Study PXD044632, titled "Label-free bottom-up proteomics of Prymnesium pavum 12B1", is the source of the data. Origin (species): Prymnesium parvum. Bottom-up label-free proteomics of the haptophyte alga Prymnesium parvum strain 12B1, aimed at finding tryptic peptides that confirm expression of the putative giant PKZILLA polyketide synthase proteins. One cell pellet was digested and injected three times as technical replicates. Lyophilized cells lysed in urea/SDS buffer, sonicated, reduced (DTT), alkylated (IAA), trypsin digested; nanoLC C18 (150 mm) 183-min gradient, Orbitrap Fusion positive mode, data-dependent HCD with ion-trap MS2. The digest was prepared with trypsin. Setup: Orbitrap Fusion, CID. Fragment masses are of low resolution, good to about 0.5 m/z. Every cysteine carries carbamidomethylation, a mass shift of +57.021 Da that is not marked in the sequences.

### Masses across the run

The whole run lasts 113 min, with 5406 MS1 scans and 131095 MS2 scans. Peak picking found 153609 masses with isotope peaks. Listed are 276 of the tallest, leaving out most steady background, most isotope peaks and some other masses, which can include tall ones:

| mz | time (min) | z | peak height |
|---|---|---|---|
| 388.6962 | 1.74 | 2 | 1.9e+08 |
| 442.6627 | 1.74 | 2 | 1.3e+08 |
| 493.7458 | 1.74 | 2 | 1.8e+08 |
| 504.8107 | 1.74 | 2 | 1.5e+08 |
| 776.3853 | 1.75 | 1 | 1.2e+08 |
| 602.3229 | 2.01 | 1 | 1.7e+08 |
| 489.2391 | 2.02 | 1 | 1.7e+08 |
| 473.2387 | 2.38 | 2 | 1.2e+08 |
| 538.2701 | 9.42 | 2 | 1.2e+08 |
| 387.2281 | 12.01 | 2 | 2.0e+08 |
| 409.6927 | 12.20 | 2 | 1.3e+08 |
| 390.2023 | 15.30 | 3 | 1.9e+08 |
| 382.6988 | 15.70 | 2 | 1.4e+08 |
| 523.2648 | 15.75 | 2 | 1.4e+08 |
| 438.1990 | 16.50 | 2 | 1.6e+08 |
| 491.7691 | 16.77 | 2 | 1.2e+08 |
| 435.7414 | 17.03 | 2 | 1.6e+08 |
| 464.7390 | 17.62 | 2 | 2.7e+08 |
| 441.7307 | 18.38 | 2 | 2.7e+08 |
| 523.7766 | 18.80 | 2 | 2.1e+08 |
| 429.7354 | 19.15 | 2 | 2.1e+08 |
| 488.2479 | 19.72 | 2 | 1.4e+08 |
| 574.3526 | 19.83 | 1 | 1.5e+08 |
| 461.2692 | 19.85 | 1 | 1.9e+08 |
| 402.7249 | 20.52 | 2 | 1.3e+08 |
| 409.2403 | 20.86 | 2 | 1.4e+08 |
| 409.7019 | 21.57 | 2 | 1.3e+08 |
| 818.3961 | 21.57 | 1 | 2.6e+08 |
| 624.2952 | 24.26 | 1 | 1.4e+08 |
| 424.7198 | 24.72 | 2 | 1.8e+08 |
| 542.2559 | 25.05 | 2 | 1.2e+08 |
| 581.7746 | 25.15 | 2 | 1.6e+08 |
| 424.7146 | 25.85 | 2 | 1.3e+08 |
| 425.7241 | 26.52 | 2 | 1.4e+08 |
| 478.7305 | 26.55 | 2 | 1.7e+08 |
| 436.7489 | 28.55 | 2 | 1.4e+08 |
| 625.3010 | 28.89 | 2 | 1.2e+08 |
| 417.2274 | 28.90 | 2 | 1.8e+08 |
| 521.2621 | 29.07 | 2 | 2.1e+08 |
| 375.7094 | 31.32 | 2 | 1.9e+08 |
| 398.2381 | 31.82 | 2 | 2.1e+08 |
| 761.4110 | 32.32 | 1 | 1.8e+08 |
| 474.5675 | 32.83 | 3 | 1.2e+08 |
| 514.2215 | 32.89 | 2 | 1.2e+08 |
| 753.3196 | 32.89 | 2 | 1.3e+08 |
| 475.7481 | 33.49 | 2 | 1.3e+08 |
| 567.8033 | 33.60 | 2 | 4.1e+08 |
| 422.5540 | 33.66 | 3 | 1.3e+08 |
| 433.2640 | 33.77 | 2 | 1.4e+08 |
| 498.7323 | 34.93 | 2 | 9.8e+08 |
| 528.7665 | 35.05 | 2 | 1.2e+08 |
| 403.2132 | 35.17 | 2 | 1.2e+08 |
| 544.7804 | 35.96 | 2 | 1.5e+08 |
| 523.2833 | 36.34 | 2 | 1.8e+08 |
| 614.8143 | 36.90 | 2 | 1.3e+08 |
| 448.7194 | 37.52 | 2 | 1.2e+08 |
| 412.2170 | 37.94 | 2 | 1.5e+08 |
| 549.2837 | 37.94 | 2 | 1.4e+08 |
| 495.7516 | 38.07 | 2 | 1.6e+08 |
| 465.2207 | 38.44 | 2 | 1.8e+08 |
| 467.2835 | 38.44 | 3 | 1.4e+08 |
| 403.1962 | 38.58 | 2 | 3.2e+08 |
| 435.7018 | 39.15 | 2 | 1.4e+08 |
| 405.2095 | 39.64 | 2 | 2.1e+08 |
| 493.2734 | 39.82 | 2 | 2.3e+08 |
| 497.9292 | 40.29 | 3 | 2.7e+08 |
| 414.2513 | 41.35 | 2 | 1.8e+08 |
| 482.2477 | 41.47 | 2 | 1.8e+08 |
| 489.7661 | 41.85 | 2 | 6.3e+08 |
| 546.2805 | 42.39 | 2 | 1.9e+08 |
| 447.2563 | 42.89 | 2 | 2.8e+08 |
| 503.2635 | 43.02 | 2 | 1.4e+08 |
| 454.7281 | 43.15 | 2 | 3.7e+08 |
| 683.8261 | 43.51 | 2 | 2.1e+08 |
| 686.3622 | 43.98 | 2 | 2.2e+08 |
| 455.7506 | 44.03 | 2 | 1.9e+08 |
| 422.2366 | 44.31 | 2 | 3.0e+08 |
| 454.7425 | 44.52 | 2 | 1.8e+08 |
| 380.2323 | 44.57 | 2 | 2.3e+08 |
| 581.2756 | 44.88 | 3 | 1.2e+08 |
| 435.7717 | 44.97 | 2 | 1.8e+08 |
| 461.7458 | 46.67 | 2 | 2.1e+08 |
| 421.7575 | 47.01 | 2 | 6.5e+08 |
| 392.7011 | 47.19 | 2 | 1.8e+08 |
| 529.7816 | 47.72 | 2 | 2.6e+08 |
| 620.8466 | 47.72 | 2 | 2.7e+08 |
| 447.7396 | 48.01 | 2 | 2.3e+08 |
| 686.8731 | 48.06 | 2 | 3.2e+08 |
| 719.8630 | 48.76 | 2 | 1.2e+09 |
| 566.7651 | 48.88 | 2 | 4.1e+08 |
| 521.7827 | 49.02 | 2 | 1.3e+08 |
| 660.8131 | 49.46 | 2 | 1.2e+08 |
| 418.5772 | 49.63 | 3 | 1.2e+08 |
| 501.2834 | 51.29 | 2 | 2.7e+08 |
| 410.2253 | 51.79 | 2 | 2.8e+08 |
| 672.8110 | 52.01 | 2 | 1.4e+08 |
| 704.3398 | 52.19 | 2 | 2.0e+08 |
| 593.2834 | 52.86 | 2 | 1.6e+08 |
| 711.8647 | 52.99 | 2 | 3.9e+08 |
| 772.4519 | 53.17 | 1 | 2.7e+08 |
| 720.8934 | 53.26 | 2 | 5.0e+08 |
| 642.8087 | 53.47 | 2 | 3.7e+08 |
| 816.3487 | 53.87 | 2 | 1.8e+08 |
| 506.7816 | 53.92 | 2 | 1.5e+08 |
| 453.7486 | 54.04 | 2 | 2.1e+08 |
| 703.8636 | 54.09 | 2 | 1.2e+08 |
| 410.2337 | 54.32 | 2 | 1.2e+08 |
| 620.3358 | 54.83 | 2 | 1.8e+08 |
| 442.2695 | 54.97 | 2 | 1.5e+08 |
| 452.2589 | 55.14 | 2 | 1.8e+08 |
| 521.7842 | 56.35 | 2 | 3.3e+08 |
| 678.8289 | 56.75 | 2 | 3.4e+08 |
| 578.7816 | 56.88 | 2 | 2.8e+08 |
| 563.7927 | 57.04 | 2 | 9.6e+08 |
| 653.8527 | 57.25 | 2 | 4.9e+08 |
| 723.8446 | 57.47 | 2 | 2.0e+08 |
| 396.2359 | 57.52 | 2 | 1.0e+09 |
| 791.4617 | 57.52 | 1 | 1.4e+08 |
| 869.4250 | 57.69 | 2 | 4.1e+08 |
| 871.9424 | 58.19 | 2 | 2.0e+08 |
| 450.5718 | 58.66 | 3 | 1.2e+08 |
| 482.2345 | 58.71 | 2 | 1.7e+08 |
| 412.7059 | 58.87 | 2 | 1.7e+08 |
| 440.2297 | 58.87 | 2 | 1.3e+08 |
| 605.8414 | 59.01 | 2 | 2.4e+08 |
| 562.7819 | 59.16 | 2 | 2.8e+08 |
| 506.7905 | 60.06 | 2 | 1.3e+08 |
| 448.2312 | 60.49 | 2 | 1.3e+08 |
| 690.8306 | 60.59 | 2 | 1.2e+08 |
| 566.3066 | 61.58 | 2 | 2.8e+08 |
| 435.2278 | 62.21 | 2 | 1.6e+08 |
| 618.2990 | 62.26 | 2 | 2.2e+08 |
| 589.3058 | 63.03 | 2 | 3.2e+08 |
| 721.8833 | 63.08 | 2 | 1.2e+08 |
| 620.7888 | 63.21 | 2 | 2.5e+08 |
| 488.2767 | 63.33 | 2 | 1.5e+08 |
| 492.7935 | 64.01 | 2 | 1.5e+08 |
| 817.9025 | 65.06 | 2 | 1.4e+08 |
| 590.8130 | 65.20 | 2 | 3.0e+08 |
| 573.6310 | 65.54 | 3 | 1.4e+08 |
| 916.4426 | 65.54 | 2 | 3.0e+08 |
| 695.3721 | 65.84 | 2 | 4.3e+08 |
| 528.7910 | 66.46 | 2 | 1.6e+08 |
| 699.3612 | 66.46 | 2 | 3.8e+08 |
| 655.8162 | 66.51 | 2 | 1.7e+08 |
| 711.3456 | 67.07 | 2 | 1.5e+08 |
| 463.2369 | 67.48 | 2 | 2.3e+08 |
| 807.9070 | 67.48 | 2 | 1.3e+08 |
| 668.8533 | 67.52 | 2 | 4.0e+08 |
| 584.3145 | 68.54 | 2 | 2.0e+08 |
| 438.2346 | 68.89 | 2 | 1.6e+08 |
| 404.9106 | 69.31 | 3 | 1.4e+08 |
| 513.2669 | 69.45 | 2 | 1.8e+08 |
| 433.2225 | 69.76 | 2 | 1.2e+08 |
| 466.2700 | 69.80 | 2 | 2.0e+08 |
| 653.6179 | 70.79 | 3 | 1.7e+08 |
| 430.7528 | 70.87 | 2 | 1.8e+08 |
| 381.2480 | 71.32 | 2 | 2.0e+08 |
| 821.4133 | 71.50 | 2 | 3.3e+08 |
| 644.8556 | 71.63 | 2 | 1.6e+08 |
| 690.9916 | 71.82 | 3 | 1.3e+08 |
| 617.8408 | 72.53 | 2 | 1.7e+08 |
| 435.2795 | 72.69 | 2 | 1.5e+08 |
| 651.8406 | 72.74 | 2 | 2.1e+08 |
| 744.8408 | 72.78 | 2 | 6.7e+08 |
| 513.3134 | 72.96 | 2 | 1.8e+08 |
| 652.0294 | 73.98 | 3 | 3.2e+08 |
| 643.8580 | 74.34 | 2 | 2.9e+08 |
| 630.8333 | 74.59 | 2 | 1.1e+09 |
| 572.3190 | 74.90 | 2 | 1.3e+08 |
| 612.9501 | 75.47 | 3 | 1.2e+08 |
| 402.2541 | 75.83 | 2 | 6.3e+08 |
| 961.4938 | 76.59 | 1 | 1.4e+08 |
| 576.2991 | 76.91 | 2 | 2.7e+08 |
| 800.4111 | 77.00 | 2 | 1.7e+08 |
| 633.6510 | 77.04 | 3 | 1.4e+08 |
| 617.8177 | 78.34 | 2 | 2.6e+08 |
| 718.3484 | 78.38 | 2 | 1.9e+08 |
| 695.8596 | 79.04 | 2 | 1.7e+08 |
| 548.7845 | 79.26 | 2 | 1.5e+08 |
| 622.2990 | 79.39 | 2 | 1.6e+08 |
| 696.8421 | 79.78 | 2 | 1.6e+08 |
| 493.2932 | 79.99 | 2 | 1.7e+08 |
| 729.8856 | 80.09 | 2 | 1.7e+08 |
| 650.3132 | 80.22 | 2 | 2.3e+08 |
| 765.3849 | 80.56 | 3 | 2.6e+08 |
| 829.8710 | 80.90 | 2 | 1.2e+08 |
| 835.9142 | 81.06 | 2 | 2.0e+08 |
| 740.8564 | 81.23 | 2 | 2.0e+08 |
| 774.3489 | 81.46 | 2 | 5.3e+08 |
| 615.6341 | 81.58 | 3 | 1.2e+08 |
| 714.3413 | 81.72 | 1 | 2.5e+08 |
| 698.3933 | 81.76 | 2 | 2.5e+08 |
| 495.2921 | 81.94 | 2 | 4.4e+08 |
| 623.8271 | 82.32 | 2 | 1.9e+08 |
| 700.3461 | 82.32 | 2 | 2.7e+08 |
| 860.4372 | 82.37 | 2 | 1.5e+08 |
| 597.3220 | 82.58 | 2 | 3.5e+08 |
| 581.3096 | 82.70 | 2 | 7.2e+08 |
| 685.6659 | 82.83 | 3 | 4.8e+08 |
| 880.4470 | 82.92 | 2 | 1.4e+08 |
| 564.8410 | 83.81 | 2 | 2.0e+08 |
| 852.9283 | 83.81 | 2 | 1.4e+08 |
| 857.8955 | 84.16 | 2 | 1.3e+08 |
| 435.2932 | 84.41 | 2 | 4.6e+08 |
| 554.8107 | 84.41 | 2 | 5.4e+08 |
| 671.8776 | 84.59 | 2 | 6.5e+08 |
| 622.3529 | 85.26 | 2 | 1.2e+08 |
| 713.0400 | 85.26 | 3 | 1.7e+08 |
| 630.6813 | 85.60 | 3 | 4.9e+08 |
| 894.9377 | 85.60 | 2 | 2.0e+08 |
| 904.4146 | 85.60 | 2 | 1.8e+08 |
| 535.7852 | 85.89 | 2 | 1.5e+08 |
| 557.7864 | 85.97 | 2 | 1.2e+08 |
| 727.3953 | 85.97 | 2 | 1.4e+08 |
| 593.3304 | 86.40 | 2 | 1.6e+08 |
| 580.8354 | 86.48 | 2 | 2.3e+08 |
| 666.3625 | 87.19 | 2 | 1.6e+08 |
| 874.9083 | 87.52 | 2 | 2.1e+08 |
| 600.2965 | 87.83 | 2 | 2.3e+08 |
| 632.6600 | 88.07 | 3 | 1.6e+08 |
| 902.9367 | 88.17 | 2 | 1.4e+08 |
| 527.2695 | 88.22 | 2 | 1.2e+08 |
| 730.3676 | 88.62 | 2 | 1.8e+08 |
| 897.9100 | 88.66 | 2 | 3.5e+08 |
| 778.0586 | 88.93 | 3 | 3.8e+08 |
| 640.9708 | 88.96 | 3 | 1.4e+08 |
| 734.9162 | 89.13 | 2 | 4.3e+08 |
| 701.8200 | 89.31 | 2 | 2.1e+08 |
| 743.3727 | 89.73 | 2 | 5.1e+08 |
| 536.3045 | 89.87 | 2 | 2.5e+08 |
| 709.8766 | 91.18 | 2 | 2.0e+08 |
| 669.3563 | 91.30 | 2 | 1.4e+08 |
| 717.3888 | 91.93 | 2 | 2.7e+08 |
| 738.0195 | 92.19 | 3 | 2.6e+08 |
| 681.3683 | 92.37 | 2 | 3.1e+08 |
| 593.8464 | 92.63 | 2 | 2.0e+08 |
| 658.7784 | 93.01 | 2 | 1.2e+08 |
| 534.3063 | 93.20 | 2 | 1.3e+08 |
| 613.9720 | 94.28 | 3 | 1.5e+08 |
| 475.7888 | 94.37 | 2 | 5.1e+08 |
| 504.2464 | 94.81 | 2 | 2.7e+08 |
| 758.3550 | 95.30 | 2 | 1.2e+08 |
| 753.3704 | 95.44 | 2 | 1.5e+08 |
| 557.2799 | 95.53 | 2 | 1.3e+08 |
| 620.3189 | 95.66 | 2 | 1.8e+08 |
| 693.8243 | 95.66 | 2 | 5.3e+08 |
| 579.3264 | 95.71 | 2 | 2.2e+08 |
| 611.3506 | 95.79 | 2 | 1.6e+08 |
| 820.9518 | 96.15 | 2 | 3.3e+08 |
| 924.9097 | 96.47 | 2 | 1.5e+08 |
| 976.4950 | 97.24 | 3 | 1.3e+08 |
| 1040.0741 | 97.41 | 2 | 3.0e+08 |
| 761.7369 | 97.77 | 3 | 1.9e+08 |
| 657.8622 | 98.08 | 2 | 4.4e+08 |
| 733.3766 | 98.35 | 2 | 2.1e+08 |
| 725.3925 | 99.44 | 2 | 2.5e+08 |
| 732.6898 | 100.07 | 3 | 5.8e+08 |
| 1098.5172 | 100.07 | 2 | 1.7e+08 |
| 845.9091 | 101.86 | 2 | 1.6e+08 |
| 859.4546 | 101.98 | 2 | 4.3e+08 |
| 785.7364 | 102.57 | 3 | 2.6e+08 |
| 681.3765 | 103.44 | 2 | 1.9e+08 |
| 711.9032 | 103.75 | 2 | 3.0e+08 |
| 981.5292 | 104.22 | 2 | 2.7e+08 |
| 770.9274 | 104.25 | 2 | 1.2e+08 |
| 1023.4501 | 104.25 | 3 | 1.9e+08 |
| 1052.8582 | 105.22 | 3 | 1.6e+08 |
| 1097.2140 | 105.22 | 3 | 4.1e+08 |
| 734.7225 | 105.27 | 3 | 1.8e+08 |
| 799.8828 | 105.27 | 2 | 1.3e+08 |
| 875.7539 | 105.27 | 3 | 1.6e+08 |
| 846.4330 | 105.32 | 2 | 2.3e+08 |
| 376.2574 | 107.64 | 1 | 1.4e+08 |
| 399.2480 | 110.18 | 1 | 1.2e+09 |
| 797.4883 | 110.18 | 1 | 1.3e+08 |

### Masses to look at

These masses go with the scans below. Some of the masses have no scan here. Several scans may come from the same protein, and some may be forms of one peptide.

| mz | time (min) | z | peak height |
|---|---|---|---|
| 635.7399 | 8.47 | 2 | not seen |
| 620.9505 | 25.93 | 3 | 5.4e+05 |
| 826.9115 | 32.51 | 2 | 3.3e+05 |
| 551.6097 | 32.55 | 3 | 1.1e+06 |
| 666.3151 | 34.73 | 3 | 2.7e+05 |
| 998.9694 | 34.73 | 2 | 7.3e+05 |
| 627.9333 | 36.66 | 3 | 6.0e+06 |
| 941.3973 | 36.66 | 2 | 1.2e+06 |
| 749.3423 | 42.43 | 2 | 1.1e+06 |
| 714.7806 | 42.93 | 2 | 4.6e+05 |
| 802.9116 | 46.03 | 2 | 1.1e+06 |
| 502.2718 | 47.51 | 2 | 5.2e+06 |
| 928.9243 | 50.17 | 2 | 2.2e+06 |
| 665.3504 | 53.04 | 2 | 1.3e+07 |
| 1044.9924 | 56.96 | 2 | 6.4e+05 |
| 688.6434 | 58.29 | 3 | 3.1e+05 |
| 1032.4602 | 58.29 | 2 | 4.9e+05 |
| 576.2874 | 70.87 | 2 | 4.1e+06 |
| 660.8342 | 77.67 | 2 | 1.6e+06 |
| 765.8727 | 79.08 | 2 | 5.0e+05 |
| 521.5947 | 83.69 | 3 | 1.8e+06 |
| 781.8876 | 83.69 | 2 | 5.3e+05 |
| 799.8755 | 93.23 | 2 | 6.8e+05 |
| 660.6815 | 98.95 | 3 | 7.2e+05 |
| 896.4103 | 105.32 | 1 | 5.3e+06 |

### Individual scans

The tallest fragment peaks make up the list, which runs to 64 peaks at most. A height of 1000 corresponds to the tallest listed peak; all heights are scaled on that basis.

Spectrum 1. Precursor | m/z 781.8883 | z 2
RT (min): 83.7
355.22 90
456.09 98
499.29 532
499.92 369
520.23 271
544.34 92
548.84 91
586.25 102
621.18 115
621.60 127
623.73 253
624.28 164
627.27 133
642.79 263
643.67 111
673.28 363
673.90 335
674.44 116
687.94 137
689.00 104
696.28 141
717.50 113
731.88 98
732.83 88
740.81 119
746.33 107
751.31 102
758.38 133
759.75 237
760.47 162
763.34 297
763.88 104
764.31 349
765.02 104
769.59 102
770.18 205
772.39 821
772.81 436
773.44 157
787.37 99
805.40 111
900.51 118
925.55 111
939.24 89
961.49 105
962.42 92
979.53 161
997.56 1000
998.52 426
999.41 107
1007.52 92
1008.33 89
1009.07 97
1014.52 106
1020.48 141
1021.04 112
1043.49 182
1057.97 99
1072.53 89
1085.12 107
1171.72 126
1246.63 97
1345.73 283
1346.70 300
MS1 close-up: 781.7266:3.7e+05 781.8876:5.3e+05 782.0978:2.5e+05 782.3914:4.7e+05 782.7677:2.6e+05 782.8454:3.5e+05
Suggested sequence: MFLGGHDALTPTFR [very high]
Source protein: Vacuolar protein sorting-associated protein 26 (AB1Y20_009644, A0AB34K544)
Explained peaks:
772.39,parent-H2O^2
520.23,y4
642.79,y12^2
1043.49,b10
758.38,b7
1171.72,y11
621.18,y5
805.40,y7
586.25,y11^2

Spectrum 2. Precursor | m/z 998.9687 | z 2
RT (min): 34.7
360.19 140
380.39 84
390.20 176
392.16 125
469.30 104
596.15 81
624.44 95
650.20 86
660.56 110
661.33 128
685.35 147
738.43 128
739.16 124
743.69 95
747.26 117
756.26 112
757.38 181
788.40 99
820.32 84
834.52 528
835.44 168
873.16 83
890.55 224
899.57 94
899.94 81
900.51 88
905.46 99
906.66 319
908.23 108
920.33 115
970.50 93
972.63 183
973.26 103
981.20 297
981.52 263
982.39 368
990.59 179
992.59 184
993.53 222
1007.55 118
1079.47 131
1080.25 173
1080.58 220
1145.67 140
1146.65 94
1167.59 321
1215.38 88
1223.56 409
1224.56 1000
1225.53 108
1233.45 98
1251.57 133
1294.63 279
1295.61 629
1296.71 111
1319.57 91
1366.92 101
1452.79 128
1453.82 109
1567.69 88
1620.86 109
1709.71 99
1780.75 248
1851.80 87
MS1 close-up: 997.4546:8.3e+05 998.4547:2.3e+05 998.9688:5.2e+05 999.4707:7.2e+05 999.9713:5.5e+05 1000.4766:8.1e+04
Suggested sequence: SIEGGTSAAGSSSASSGATAAAAK [high]
Source protein: HECT-type E3 ubiquitin transferase (AB1Y20_001964, A0AB34J6L7)
Explained peaks:
834.52,y10 or y21^2
1223.56,y15
1294.63,y16
992.59,y12
757.38,b9-NH3
685.35,b8-H2O
360.19,y4
1079.47,y13
1452.79,y18
747.26,y9
756.26,b9-H2O
1453.82,y18 iso1
905.46,y11
1319.57,b16-H2O

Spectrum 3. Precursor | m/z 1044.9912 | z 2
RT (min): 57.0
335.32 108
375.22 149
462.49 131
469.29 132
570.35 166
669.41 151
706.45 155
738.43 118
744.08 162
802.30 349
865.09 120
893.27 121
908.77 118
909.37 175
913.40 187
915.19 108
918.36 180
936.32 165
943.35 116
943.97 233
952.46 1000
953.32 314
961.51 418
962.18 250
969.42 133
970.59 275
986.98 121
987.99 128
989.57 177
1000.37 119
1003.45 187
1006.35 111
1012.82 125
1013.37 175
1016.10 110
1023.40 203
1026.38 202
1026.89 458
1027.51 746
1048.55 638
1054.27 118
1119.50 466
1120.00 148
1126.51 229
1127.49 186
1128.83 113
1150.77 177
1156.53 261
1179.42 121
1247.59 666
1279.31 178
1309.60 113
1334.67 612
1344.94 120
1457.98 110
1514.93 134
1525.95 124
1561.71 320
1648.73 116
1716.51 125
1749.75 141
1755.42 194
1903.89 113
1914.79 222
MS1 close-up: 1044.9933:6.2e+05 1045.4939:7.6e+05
Suggested sequence: NAPSASNLSGAASGSNAGLSEAR [very high]
Source protein: HECT-type E3 ubiquitin transferase (AB1Y20_001964, A0AB34J6L7)
Explained peaks:
952.46,y21^2 or b11-H2O
1247.59,y14
1048.55,y11
1334.67,y15
1119.50,y12
961.51,y10
1561.71,y17
970.59,b11
1914.79,b22
1023.40,b12-H2O
375.22,y3
987.99,y22^2
738.43,b8-NH3
1648.73,y18
1903.89,y21

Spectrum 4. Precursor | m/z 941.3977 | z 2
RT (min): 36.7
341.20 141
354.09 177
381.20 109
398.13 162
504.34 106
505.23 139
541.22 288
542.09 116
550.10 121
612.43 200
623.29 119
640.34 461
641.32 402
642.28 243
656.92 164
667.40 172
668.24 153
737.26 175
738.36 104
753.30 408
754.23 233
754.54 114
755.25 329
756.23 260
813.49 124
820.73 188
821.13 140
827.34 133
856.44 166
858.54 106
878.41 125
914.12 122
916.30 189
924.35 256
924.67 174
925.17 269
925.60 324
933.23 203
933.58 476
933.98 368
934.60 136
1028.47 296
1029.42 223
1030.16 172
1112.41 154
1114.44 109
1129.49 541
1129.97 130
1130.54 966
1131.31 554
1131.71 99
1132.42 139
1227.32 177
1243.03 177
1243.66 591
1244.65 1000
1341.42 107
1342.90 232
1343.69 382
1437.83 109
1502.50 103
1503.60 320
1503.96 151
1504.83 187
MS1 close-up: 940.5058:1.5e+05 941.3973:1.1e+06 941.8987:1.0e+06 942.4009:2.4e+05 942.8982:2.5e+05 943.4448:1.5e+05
Suggested sequence: AGDHCVITNCSYGGTNR [very high]
Source protein: plant cystathionine gamma-synthase (AB1Y20_010489, A0AB34IQY1)
Explained peaks:
1129.49,y10
640.34,b6
753.30,b7
1028.47,y9
541.22,b5
1029.42,y9 iso1
667.40,y6
542.09,b5 iso1
381.20,b4
504.34,y5

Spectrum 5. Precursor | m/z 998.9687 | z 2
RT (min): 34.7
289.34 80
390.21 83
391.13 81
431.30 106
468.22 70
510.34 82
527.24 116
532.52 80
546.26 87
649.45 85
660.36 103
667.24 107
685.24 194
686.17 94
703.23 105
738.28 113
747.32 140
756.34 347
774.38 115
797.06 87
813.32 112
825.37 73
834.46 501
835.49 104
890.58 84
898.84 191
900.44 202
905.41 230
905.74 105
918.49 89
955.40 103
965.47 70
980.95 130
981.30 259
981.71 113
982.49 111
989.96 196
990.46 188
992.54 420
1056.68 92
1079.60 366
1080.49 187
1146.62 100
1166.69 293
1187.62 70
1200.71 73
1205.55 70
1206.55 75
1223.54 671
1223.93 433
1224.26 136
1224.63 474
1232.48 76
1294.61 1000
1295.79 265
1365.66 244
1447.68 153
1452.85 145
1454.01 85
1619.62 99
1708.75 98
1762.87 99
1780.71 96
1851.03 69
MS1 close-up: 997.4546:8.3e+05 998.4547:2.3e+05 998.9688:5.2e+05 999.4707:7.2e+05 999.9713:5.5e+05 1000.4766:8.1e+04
The same precursor as scan 2 and at about the same time. Recurring here: scan 2's y9, y11, y12, y13, y15, y16 and y18.
Suggested sequence: SIEGGTSAAGSSSASSGATAAAAK [very high]
Source protein: HECT-type E3 ubiquitin transferase (AB1Y20_001964, A0AB34J6L7)
Explained peaks:
1294.61,y16
1223.54,y15
834.46,y10
992.54,y12
1079.60,y13
756.34,b9-H2O
1166.69,y14
1295.79,y16 iso1
1365.66,y17
905.41,y11
900.44,b11-H2O
989.96,parent-H2O^2
685.24,b8-H2O
1080.49,y13 iso1
1447.68,b18-H2O
1452.85,y18
747.32,y9
527.24,b6-H2O
774.38,b9
813.32,b10-H2O
431.30,y5
703.23,b8
835.49,y10 iso1
955.40,y23^2
660.36,y8
1619.62,b20-H2O
1708.75,b21
686.17,b8-H2O iso1
918.49,b11
797.06,y20-H2O^2
1454.01,y18 iso1
289.34,y3
532.52,y6
1232.48,b15-H2O
1206.55,y15-NH3
825.37,y21-H2O^2
1205.55,y15-H2O
1851.03,b23

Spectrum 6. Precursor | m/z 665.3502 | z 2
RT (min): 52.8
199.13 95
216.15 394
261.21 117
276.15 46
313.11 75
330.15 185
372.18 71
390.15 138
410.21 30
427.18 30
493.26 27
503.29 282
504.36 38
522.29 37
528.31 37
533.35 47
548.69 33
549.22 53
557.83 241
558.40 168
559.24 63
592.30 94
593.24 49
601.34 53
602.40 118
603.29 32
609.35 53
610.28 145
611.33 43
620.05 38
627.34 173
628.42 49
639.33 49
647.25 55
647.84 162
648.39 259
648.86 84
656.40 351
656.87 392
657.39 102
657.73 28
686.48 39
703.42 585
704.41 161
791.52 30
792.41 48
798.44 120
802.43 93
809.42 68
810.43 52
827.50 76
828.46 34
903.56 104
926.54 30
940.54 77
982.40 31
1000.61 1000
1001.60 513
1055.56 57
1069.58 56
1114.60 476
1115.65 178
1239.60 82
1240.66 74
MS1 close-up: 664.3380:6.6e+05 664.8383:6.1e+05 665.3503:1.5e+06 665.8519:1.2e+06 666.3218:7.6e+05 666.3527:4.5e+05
Suggested sequence: TNNPTVTVLENK [very high]
Source protein: plant cystathionine gamma-synthase (AB1Y20_010489, A0AB34IQY1)
Explained peaks:
1000.61,y9
703.42,y6
1001.60,y9 iso1
1114.60,y10
216.15,b2
656.40,parent-H2O^2
503.29,y4
557.83,y10^2
330.15,b3
1115.65,y10 iso1
627.34,b6
704.41,y6 iso1
610.28,b6-NH3
390.15,y3
602.40,y5
261.21,y2
903.56,y8
199.13,b2-NH3
802.43,y7
940.54,b9
827.50,b8
313.11,b3-NH3
372.18,y3-H2O
809.42,b8-H2O
1069.58,b10
609.35,b6-H2O
628.42,b6 iso1
611.33,b6-NH3 iso1
686.48,y6-NH3
504.36,y4 iso1
528.31,b5
828.46,b8 iso1
603.29,y5 iso1
410.21,b4-NH3
427.18,b4

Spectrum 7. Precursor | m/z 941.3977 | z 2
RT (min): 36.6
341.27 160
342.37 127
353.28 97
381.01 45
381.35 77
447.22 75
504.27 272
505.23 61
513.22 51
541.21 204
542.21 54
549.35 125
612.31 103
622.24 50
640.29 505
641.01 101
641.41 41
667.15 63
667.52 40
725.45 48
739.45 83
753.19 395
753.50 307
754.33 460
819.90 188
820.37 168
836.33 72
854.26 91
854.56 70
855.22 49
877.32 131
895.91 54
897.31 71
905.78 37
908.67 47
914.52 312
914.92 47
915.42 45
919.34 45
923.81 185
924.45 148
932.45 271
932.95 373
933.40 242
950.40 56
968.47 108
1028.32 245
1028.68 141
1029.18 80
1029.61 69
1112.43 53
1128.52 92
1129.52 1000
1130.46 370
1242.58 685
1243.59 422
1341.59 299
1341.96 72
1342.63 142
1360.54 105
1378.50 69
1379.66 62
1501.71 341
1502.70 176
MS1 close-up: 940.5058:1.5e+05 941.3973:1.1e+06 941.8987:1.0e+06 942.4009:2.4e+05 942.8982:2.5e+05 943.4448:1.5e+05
The same precursor as scan 4 and at about the same time. Shared peaks include that scan's b4, b5, b6, b7, y5, y6, y9 and y10.
Suggested sequence: AGDHCVITNCSYGGTNR [very high]
Source protein: plant cystathionine gamma-synthase (AB1Y20_010489, A0AB34IQY1)
Explained peaks:
1129.52,y10
1242.58,y11
640.29,b6
754.33,y7
1243.59,y11 iso1
753.19,b7
1130.46,y10 iso1
1501.71,y13
914.52,y8
1341.59,y12
504.27,y5
932.45,parent-H2O^2
1028.32,y9
541.21,b5
819.90,y14^2
1502.70,y13 iso1
877.32,y15^2
968.47,b9
1360.54,b12-H2O
612.31,a6
353.28,a4
1128.52,b10
381.35,b4
447.22,y4
836.33,b8-H2O
1378.50,b12
1379.66,b12 iso1
505.23,y5 iso1
950.40,b9-H2O
542.21,b5 iso1
1112.43,y10-NH3
513.22,a5
622.24,b6-H2O
725.45,a7
667.52,y6

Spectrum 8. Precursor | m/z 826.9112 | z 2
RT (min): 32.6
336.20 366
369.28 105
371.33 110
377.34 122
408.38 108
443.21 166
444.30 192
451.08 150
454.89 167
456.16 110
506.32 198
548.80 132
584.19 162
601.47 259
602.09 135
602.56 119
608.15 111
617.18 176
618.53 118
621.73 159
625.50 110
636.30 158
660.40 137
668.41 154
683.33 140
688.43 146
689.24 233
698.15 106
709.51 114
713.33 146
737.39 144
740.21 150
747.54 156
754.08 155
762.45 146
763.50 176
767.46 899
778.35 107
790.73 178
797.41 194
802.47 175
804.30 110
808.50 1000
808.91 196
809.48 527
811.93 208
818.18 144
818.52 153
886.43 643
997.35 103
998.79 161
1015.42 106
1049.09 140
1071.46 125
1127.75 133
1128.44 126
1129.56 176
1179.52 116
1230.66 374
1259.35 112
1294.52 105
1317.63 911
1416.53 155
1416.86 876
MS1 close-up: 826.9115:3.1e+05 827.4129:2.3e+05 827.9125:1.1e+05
Suggested sequence: VHVSTNEPEANNTIK [very high]
Source protein: Vacuolar protein sorting-associated protein 26 (AB1Y20_009644, A0AB34K544)
Explained peaks:
1317.63,y12
767.46,b7
1416.86,y13
886.43,y8
1230.66,y11
336.20,b3
506.32,b5-H2O
1129.56,y10
818.18,parent-H2O^2
660.40,y6
1015.42,y9

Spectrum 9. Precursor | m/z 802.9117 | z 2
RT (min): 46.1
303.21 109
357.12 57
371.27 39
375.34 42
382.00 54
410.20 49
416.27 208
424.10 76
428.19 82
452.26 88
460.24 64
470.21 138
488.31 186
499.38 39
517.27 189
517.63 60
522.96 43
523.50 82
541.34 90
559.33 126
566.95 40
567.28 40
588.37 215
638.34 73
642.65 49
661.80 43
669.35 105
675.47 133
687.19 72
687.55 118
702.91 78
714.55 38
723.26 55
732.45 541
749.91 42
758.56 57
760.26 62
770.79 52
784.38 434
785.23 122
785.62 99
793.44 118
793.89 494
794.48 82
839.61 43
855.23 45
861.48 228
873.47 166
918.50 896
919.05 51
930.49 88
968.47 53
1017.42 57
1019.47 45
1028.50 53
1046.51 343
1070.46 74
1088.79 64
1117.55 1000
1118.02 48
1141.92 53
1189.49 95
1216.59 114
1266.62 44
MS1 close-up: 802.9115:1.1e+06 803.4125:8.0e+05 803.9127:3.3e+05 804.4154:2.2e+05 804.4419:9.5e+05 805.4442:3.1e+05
Suggested sequence: LSSTVAQGEGSATLQR [very high]
Source protein: HECT-type E3 ubiquitin transferase (AB1Y20_001964, A0AB34J6L7)
Explained peaks:
1117.55,y11
918.50,y9
732.45,y7
793.89,parent-H2O^2
1046.51,y10
861.48,y8
588.37,y5
416.27,y3
517.27,y4
488.31,b5
873.47,b9
470.21,b5-H2O
675.47,y6
559.33,b6
687.55,b7
1216.59,y12
303.21,y2
669.35,b7-H2O
1189.49,b13
541.34,b6-H2O
930.49,b10
702.91,y14^2
1070.46,b12-H2O
1017.42,b11
1028.50,y10-H2O
371.27,b4-H2O
499.38,y4-H2O

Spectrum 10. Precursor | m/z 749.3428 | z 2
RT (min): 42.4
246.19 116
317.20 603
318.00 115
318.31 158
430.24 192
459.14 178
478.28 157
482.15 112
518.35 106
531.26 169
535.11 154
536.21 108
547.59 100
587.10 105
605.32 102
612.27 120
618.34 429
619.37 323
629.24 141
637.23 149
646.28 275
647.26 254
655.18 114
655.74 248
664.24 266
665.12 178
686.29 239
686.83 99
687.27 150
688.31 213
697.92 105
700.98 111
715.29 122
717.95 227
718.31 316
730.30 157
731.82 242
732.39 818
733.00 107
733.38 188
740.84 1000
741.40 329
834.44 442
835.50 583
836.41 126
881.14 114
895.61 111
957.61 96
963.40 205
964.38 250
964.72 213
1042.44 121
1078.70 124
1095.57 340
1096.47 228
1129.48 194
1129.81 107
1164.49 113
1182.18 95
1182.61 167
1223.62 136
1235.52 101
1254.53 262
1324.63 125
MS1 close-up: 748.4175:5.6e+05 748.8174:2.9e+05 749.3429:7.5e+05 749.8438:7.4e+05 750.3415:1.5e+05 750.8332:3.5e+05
Suggested sequence: STSQMESESTLAAR [very high]
Source protein: HECT-type E3 ubiquitin transferase (AB1Y20_001964, A0AB34J6L7)
Explained peaks:
317.20,y3
834.44,y8
618.34,y6
646.28,b6-H2O
664.24,b6
963.40,y9
430.24,y4
531.26,y5
535.11,b5
246.19,y2
1164.49,b11-NH3
1235.52,b12-NH3

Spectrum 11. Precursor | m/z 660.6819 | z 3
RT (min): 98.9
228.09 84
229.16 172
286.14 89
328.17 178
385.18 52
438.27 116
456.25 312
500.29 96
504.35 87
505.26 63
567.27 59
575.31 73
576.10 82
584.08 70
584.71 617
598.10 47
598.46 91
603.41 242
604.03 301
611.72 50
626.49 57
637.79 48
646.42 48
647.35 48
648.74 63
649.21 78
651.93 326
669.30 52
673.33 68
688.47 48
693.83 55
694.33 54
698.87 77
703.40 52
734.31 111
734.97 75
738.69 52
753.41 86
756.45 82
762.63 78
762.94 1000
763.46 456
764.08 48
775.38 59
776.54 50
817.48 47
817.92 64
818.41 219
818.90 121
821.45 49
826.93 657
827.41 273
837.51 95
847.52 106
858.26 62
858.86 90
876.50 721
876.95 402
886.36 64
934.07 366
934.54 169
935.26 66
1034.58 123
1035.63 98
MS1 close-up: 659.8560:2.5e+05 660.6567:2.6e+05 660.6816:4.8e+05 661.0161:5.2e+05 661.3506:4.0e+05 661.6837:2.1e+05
Suggested sequence: IDVQGADVEALLSAGSHVAK [very high]
Source protein: Methyltransferase FkbM domain-containing protein (AB1Y20_012437, A0AB34IIR3)
Explained peaks:
762.94,y16^2
876.50,y18^2
826.93,y17^2
584.71,y18^3
934.07,y19^2
456.25,b4
604.03,b12-H2O^2
818.41,y17-NH3^2 or y17-H2O^2
328.17,b3
229.16,b2
438.27,b4-H2O
734.31,y15^2
598.46,y6
756.45,y8
698.87,y14^2
567.27,b6-NH3

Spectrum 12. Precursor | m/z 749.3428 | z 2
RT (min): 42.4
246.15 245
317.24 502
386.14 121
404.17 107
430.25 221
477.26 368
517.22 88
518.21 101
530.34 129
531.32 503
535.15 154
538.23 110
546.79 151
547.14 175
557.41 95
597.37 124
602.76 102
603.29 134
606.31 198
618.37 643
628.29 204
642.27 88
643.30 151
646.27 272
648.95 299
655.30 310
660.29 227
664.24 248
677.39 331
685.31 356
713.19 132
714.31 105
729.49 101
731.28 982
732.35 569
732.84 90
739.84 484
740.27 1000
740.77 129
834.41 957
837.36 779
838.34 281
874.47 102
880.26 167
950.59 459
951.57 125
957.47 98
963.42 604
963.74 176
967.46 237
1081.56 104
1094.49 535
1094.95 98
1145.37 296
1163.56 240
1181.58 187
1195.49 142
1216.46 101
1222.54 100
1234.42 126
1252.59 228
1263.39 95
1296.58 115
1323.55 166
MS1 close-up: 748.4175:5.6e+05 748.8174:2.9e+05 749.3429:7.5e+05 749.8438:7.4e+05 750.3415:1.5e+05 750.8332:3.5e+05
The same precursor as scan 10 and at about the same time. The peaks in common include scan 10's b6, y2, y3, y4, y5, y6, y8 and y9.
Suggested sequence: STSQMESESTLAAR [very high]
Source protein: HECT-type E3 ubiquitin transferase (AB1Y20_001964, A0AB34J6L7)
Explained peaks:
740.27,parent-H2O^2
834.41,y8
618.37,y6
963.42,y9
1094.49,y10
531.32,y5
317.24,y3
655.30,y12^2
646.27,b6-H2O
664.24,b6
246.15,y2
1163.56,b11-H2O
967.46,b9
1252.59,b12
430.25,y4
1181.58,b11
880.26,b8
1323.55,b13
535.15,b5
386.14,b4-H2O
404.17,b4
518.21,b5-NH3
1222.54,y11
517.22,b5-H2O

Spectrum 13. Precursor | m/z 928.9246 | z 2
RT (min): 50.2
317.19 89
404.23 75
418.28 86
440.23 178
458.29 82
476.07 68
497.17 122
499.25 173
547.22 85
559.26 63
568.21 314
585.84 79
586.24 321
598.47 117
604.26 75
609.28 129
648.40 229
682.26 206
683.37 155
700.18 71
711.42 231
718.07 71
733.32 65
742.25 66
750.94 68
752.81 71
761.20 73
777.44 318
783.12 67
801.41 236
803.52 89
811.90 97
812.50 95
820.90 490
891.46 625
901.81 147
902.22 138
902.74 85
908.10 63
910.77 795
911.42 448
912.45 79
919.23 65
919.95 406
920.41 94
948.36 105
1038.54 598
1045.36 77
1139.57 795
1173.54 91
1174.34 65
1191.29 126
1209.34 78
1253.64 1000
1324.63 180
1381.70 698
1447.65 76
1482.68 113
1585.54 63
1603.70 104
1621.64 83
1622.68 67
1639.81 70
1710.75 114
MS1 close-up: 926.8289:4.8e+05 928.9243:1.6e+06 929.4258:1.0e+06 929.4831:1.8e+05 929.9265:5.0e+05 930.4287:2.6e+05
Suggested sequence: ESTGTGANTFNETETVAK [very high]
Source protein: Vacuolar protein sorting-associated protein 26 (AB1Y20_009644, A0AB34K544)
Explained peaks:
1253.64,y11
1139.57,y10
1381.70,y13
891.46,y8
1038.54,y9
820.90,y16^2
919.95,parent-H2O^2
586.24,b7-H2O
777.44,y7
801.41,b9-H2O
648.40,y6
1324.63,y12
1710.75,b17
1482.68,y14
948.36,b10-H2O
811.90,y16-H2O^2
317.19,y3
418.28,y4
547.22,y5
1621.64,b16-H2O
458.29,b5-H2O
604.26,b7
700.18,b8-H2O
1639.81,b16

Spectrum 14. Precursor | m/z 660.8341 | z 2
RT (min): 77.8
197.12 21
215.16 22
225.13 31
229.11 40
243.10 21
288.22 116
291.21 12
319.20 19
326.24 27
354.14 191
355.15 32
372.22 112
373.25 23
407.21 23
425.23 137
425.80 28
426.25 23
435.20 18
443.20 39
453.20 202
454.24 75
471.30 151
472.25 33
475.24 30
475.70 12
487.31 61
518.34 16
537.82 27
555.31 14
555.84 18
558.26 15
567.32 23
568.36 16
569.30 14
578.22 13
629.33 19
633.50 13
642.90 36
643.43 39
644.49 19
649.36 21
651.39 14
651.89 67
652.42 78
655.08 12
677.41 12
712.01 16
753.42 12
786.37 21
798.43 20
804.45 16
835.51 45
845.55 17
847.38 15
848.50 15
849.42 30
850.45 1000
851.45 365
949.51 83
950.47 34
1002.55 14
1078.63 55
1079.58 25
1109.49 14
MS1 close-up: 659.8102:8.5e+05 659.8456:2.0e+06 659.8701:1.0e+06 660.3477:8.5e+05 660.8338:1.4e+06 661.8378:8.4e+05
Suggested sequence: ELEVPGELYGSK [very high]
Source protein: Vacuolar protein sorting-associated protein 26 (AB1Y20_009644, A0AB34K544)
Explained peaks:
850.45,y8
851.45,y8 iso1
453.20,b4-H2O
354.14,b3-H2O
471.30,b4
372.22,b3
949.51,y9
651.89,parent-H2O^2
1078.63,y10
443.20,a4
950.47,y9 iso1
472.25,b4 iso1
225.13,b2-H2O
849.42,b8-H2O
475.24,y9^2
425.80,y8^2
1079.58,y10 iso1
567.32,y5
373.25,b3 iso1
215.16,a2
243.10,b2
291.21,y3

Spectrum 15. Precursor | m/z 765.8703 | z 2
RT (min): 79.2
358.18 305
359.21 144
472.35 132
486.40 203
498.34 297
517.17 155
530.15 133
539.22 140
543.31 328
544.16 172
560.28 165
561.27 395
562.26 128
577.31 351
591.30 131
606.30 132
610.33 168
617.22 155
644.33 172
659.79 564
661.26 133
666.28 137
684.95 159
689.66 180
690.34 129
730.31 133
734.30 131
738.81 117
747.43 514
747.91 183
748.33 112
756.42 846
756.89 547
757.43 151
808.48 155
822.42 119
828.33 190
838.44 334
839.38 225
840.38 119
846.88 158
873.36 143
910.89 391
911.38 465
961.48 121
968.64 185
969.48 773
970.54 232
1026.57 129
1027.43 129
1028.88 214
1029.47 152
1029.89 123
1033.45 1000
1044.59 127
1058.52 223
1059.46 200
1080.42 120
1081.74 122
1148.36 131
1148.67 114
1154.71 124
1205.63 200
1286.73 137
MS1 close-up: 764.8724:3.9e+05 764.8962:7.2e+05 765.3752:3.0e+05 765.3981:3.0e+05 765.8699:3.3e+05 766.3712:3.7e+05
Suggested sequence: VLLGDPACVNDAMR [high]
Source protein: Poly [ADP-ribose] polymerase (AB1Y20_022488, A0AB34JJ01)
Explained peaks:
1033.45,y9
756.42,parent-H2O^2
659.79,y12^2
577.31,b6-H2O
498.34,b5
1205.63,y11
808.48,b8-H2O
666.28,b7
606.30,y5
1148.36,y10
1154.71,b11

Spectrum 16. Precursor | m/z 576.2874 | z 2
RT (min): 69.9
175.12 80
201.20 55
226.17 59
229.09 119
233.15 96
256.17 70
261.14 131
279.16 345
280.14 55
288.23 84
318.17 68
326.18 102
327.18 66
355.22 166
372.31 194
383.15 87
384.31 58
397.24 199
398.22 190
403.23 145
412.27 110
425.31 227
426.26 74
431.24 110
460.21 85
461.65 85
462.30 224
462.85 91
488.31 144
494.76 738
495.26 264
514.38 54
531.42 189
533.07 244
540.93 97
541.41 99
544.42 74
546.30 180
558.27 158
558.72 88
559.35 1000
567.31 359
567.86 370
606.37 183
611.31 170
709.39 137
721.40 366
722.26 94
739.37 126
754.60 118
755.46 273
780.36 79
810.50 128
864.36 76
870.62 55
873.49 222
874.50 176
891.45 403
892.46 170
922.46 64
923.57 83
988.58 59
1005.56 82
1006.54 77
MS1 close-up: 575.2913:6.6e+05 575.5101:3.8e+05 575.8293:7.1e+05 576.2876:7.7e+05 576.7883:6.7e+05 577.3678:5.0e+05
Suggested sequence: YPGLDSFPQK [very high]
Source protein: plant cystathionine gamma-synthase (AB1Y20_010489, A0AB34IQY1)
Explained peaks:
494.76,y9^2
891.45,y8
721.40,y6
567.31,parent-H2O^2
873.49,y8-H2O
372.31,y3
606.37,y5
546.30,b5
892.46,y8 iso1
355.22,y3-NH3
403.23,a4
261.14,b2
431.24,b4
233.15,a2
722.26,y6 iso1
1005.56,b9
780.36,b7
318.17,b3
988.58,y9

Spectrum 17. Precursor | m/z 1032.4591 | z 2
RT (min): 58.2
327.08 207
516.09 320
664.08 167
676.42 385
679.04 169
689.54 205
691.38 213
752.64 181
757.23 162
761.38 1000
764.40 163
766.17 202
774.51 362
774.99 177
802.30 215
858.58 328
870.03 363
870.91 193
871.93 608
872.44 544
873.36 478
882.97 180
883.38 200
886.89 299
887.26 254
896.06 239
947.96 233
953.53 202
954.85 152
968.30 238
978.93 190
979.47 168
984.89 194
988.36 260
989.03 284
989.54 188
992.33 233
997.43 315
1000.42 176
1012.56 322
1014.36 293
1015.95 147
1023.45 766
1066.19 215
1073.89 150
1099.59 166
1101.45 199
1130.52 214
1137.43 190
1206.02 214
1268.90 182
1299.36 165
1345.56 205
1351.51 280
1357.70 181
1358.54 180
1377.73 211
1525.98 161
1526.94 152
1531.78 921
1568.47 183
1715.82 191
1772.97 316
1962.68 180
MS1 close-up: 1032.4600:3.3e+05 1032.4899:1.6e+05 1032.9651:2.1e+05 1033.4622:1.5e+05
Suggested sequence: QYGPSPGDEGESVNSSIGQR [high]
Source protein: HECT-type E3 ubiquitin transferase (AB1Y20_001964, A0AB34J6L7)
Explained peaks:
761.38,y7
1531.78,y15
1023.45,parent-H2O^2
774.51,a8
858.58,y17^2
1772.97,y18
886.89,y18^2
988.36,b10
802.30,b8
1377.73,y13
689.54,y13^2
1715.82,y17
1099.59,b11-H2O

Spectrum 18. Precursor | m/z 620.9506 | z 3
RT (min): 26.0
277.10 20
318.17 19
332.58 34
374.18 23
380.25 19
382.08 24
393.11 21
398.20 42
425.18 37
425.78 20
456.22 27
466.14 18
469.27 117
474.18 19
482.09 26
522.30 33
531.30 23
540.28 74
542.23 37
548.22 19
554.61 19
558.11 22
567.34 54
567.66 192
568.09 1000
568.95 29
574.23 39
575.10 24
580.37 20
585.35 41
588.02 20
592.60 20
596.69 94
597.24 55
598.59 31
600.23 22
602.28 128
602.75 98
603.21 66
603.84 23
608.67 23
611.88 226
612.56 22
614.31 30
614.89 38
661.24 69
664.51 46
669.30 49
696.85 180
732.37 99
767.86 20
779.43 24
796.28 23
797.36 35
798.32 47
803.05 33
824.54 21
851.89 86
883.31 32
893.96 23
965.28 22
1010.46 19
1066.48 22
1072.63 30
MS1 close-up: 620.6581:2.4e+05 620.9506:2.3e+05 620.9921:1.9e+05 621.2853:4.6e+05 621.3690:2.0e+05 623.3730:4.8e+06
Suggested sequence: ASPAAAAEPQPDAHGGEER [very high]
Source protein: Poly [ADP-ribose] polymerase (AB1Y20_022488, A0AB34JJ01)
Explained peaks:
568.09,y17^3
696.85,y13^2
469.27,b6
732.37,y14^2
596.69,y11^2
851.89,y17^2
540.28,b7
661.24,y12^2
669.30,b8
398.20,b5
522.30,b7-H2O
779.43,b17^2

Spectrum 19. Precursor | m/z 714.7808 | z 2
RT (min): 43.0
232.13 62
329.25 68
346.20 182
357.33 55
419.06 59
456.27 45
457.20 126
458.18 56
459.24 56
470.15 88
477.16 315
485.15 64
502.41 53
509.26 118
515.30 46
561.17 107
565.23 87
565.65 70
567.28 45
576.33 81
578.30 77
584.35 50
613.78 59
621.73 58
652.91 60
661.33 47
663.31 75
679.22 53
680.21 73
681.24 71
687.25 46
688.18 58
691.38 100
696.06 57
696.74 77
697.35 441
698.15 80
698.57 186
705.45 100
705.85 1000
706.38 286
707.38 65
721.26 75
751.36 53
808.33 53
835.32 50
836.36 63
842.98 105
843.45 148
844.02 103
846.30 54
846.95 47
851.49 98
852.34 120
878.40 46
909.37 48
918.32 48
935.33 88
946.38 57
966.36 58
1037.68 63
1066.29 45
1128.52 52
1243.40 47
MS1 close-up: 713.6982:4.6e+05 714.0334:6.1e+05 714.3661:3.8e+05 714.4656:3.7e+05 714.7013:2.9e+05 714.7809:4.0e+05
Suggested sequence: QGDYNCDVMNGR [very high]
Source protein: Methyltransferase FkbM domain-containing protein (AB1Y20_012437, A0AB34IIR3)
Explained peaks:
705.85,parent-H2O^2
477.16,y4
346.20,y3
561.17,b5-NH3
691.38,y6
851.49,y7
935.33,b8-NH3
565.23,y9^2
576.33,y5
578.30,b5
721.26,b6-NH3
329.25,y3-NH3
836.36,b7-NH3
232.13,y2
1128.52,y9
835.32,b7-H2O

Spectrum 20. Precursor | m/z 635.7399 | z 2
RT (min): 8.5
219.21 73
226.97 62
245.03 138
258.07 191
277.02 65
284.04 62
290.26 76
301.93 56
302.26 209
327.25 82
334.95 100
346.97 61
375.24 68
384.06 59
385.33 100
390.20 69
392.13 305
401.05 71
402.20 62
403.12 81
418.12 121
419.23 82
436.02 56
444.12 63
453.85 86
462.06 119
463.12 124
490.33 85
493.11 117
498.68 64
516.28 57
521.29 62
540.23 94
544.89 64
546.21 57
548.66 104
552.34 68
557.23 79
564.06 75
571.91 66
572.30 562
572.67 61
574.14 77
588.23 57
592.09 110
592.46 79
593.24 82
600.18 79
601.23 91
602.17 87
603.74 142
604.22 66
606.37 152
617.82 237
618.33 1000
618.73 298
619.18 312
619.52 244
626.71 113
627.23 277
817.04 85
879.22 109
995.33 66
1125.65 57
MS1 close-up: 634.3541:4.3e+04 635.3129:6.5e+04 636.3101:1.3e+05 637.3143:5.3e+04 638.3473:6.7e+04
Suggested sequence: SSTCQDEAGCR [very high]
Source protein: Methyltransferase FkbM domain-containing protein (AB1Y20_012437, A0AB34IIR3)
Explained peaks:
392.13,y3
258.07,b3-H2O
463.12,y4
418.12,b4-H2O or y7^2
626.71,parent-H2O^2
592.09,y5
879.22,b8
548.66,y9^2
334.95,y2
574.14,y5-H2O
564.06,b5
995.33,y8
546.21,b5-H2O
436.02,b4

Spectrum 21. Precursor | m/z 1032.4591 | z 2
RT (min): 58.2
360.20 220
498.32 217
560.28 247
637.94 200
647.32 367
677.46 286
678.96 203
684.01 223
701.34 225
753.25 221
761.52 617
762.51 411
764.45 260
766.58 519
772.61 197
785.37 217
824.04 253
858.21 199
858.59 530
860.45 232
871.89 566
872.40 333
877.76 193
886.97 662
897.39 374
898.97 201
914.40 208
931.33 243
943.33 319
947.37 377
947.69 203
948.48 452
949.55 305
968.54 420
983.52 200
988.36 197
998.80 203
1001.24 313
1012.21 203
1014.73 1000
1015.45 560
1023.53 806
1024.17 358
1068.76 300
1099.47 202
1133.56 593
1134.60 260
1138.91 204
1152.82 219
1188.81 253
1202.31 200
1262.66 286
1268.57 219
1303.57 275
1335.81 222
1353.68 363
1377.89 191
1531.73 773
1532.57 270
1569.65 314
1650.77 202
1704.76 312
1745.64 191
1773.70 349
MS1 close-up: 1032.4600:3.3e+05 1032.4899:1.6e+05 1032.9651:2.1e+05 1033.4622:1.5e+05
Same precursor as scan 17 and at about the same time. The peaks in common include that scan's b10, y7, y15, y17^2 and y18^2.
Suggested sequence: QYGPSPGDEGESVNSSIGQR [very high]
Source protein: HECT-type E3 ubiquitin transferase (AB1Y20_001964, A0AB34J6L7)
Explained peaks:
1023.53,parent-H2O^2
1531.73,y15
886.97,y18^2
761.52,y7
1133.56,y11
858.59,y17^2
766.58,y15^2
968.54,y19^2
947.37,y9
647.32,y6
1704.76,b17
1262.66,y12
1303.57,b13
1532.57,y15 iso1
1134.60,y11 iso1
560.28,y5
931.33,b9
860.45,y8
360.20,y3
785.37,b8-NH3
914.40,b9-NH3
1099.47,b11-H2O
988.36,b10

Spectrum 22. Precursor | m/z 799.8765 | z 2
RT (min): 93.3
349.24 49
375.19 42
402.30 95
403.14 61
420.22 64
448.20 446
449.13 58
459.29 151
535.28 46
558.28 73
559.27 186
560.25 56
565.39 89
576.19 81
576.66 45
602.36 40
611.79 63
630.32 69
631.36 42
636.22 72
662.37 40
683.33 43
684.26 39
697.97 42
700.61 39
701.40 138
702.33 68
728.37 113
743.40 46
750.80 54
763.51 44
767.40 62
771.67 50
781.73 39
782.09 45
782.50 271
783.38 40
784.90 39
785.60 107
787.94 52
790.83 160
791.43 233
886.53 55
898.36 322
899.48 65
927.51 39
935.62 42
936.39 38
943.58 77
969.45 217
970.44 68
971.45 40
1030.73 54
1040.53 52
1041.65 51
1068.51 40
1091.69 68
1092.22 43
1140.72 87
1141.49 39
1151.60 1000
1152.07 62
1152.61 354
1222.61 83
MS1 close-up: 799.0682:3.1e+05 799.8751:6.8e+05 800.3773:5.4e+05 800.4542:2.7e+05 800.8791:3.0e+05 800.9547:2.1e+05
Suggested sequence: GGDFAPGVTFDSVMAK [very high]
Source protein: Poly [ADP-ribose] polymerase (AB1Y20_022488, A0AB34JJ01)
Explained peaks:
1151.60,y11
448.20,b5 or y4
898.36,y8
790.83,parent-H2O^2
701.40,b8
1222.61,y12
576.19,y11^2
702.33,b8 iso1
899.48,y8 iso1
420.22,a5
535.28,y5
683.33,b8-H2O
602.36,b7

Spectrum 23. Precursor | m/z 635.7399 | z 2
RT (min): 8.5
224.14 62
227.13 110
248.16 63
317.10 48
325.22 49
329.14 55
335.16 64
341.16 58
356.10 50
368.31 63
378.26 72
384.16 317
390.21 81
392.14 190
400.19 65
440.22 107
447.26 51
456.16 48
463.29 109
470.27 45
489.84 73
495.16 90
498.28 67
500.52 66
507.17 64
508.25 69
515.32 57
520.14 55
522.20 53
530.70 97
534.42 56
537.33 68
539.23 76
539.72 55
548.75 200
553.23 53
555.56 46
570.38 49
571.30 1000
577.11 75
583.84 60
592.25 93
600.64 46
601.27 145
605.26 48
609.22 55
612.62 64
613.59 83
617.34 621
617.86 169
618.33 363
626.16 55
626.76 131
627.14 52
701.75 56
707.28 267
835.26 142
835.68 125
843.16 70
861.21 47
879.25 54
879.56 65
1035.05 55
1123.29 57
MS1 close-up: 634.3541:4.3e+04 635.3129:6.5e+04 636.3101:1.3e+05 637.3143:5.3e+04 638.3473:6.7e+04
Same precursor as scan 20 and at about the same time. The peaks in common include scan 20's b8, y2, y3, y4, y5 and y9^2.
Suggested sequence: SSTCQDEAGCR [very high]
Source protein: Methyltransferase FkbM domain-containing protein (AB1Y20_012437, A0AB34IIR3)
Explained peaks:
707.28,y6
548.75,y9^2
392.14,y3
835.26,y7
626.76,parent-H2O^2
463.29,y4
592.25,y5
498.28,y8^2
335.16,y2
248.16,a3
879.25,b8
317.10,y2-H2O
861.21,b8-H2O

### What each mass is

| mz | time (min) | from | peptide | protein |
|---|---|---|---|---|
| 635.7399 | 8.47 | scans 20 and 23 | SSTCQDEAGCR | Methyltransferase FkbM domain-containing protein (A0AB34IIR3) |
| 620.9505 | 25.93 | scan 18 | ASPAAAAEPQPDAHGGEER | Poly [ADP-ribose] polymerase (A0AB34JJ01) |
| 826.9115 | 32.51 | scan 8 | VHVSTNEPEANNTIK | Vacuolar protein sorting-associated protein 26 (A0AB34K544) |
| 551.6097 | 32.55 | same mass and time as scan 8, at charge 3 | VHVSTNEPEANNTIK | Vacuolar protein sorting-associated protein 26 (A0AB34K544) |
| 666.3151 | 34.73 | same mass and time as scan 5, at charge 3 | SIEGGTSAAGSSSASSGATAAAAK | HECT-type E3 ubiquitin transferase (A0AB34J6L7) |
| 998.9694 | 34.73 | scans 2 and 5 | SIEGGTSAAGSSSASSGATAAAAK | HECT-type E3 ubiquitin transferase (A0AB34J6L7) |
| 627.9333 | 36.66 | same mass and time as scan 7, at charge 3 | AGDHCVITNCSYGGTNR | plant cystathionine gamma-synthase (A0AB34IQY1) |
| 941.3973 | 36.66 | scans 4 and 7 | AGDHCVITNCSYGGTNR | plant cystathionine gamma-synthase (A0AB34IQY1) |
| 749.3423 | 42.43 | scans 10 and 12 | STSQMESESTLAAR | HECT-type E3 ubiquitin transferase (A0AB34J6L7) |
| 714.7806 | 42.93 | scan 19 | QGDYNCDVMNGR | Methyltransferase FkbM domain-containing protein (A0AB34IIR3) |
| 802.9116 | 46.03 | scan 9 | LSSTVAQGEGSATLQR | HECT-type E3 ubiquitin transferase (A0AB34J6L7) |
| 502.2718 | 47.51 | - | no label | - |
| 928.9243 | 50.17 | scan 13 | ESTGTGANTFNETETVAK | Vacuolar protein sorting-associated protein 26 (A0AB34K544) |
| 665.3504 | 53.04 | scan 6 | TNNPTVTVLENK | plant cystathionine gamma-synthase (A0AB34IQY1) |
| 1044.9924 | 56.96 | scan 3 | NAPSASNLSGAASGSNAGLSEAR | HECT-type E3 ubiquitin transferase (A0AB34J6L7) |
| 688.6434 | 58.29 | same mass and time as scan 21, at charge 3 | QYGPSPGDEGESVNSSIGQR | HECT-type E3 ubiquitin transferase (A0AB34J6L7) |
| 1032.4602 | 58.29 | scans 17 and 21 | QYGPSPGDEGESVNSSIGQR | HECT-type E3 ubiquitin transferase (A0AB34J6L7) |
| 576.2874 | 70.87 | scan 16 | YPGLDSFPQK | plant cystathionine gamma-synthase (A0AB34IQY1) |
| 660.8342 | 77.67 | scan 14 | ELEVPGELYGSK | Vacuolar protein sorting-associated protein 26 (A0AB34K544) |
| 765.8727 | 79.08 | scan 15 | VLLGDPACVNDAMR | Poly [ADP-ribose] polymerase (A0AB34JJ01) |
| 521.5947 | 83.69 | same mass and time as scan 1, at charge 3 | MFLGGHDALTPTFR | Vacuolar protein sorting-associated protein 26 (A0AB34K544) |
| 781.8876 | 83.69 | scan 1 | MFLGGHDALTPTFR | Vacuolar protein sorting-associated protein 26 (A0AB34K544) |
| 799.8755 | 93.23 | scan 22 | GGDFAPGVTFDSVMAK | Poly [ADP-ribose] polymerase (A0AB34JJ01) |
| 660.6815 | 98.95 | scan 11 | IDVQGADVEALLSAGSHVAK | Methyltransferase FkbM domain-containing protein (A0AB34IIR3) |
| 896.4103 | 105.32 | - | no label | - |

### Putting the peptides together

- Scans 1, 8, 13 and 14: 4 peptides of Vacuolar protein sorting-associated protein 26 (AB1Y20_009644, A0AB34K544). These scans cover residues 97-108, 154-168, 218-235 and 253-266 of its 301 residues.
- Scans 2, 3, 5, 9, 10, 12, 17 and 21: 5 peptides of HECT-type E3 ubiquitin transferase (AB1Y20_001964, A0AB34J6L7). These scans cover residues 13-35, 624-637, 652-667, 1071-1094 and 1148-1167 of its 1788 residues.
- Scans 4, 6, 7 and 16: 3 peptides of plant cystathionine gamma-synthase (AB1Y20_010489, A0AB34IQY1). These scans cover residues 85-96, 126-142 and 313-322 of its 422 residues.
- Scans 11, 19, 20 and 23: 3 peptides of Methyltransferase FkbM domain-containing protein (AB1Y20_012437, A0AB34IIR3). These scans cover residues 177-196, 233-243 and 263-274 of its 311 residues.
- Scans 15, 18 and 22: 3 peptides of Poly [ADP-ribose] polymerase (AB1Y20_022488, A0AB34JJ01). These scans cover residues 67-85, 354-367 and 376-391 of its 433 residues.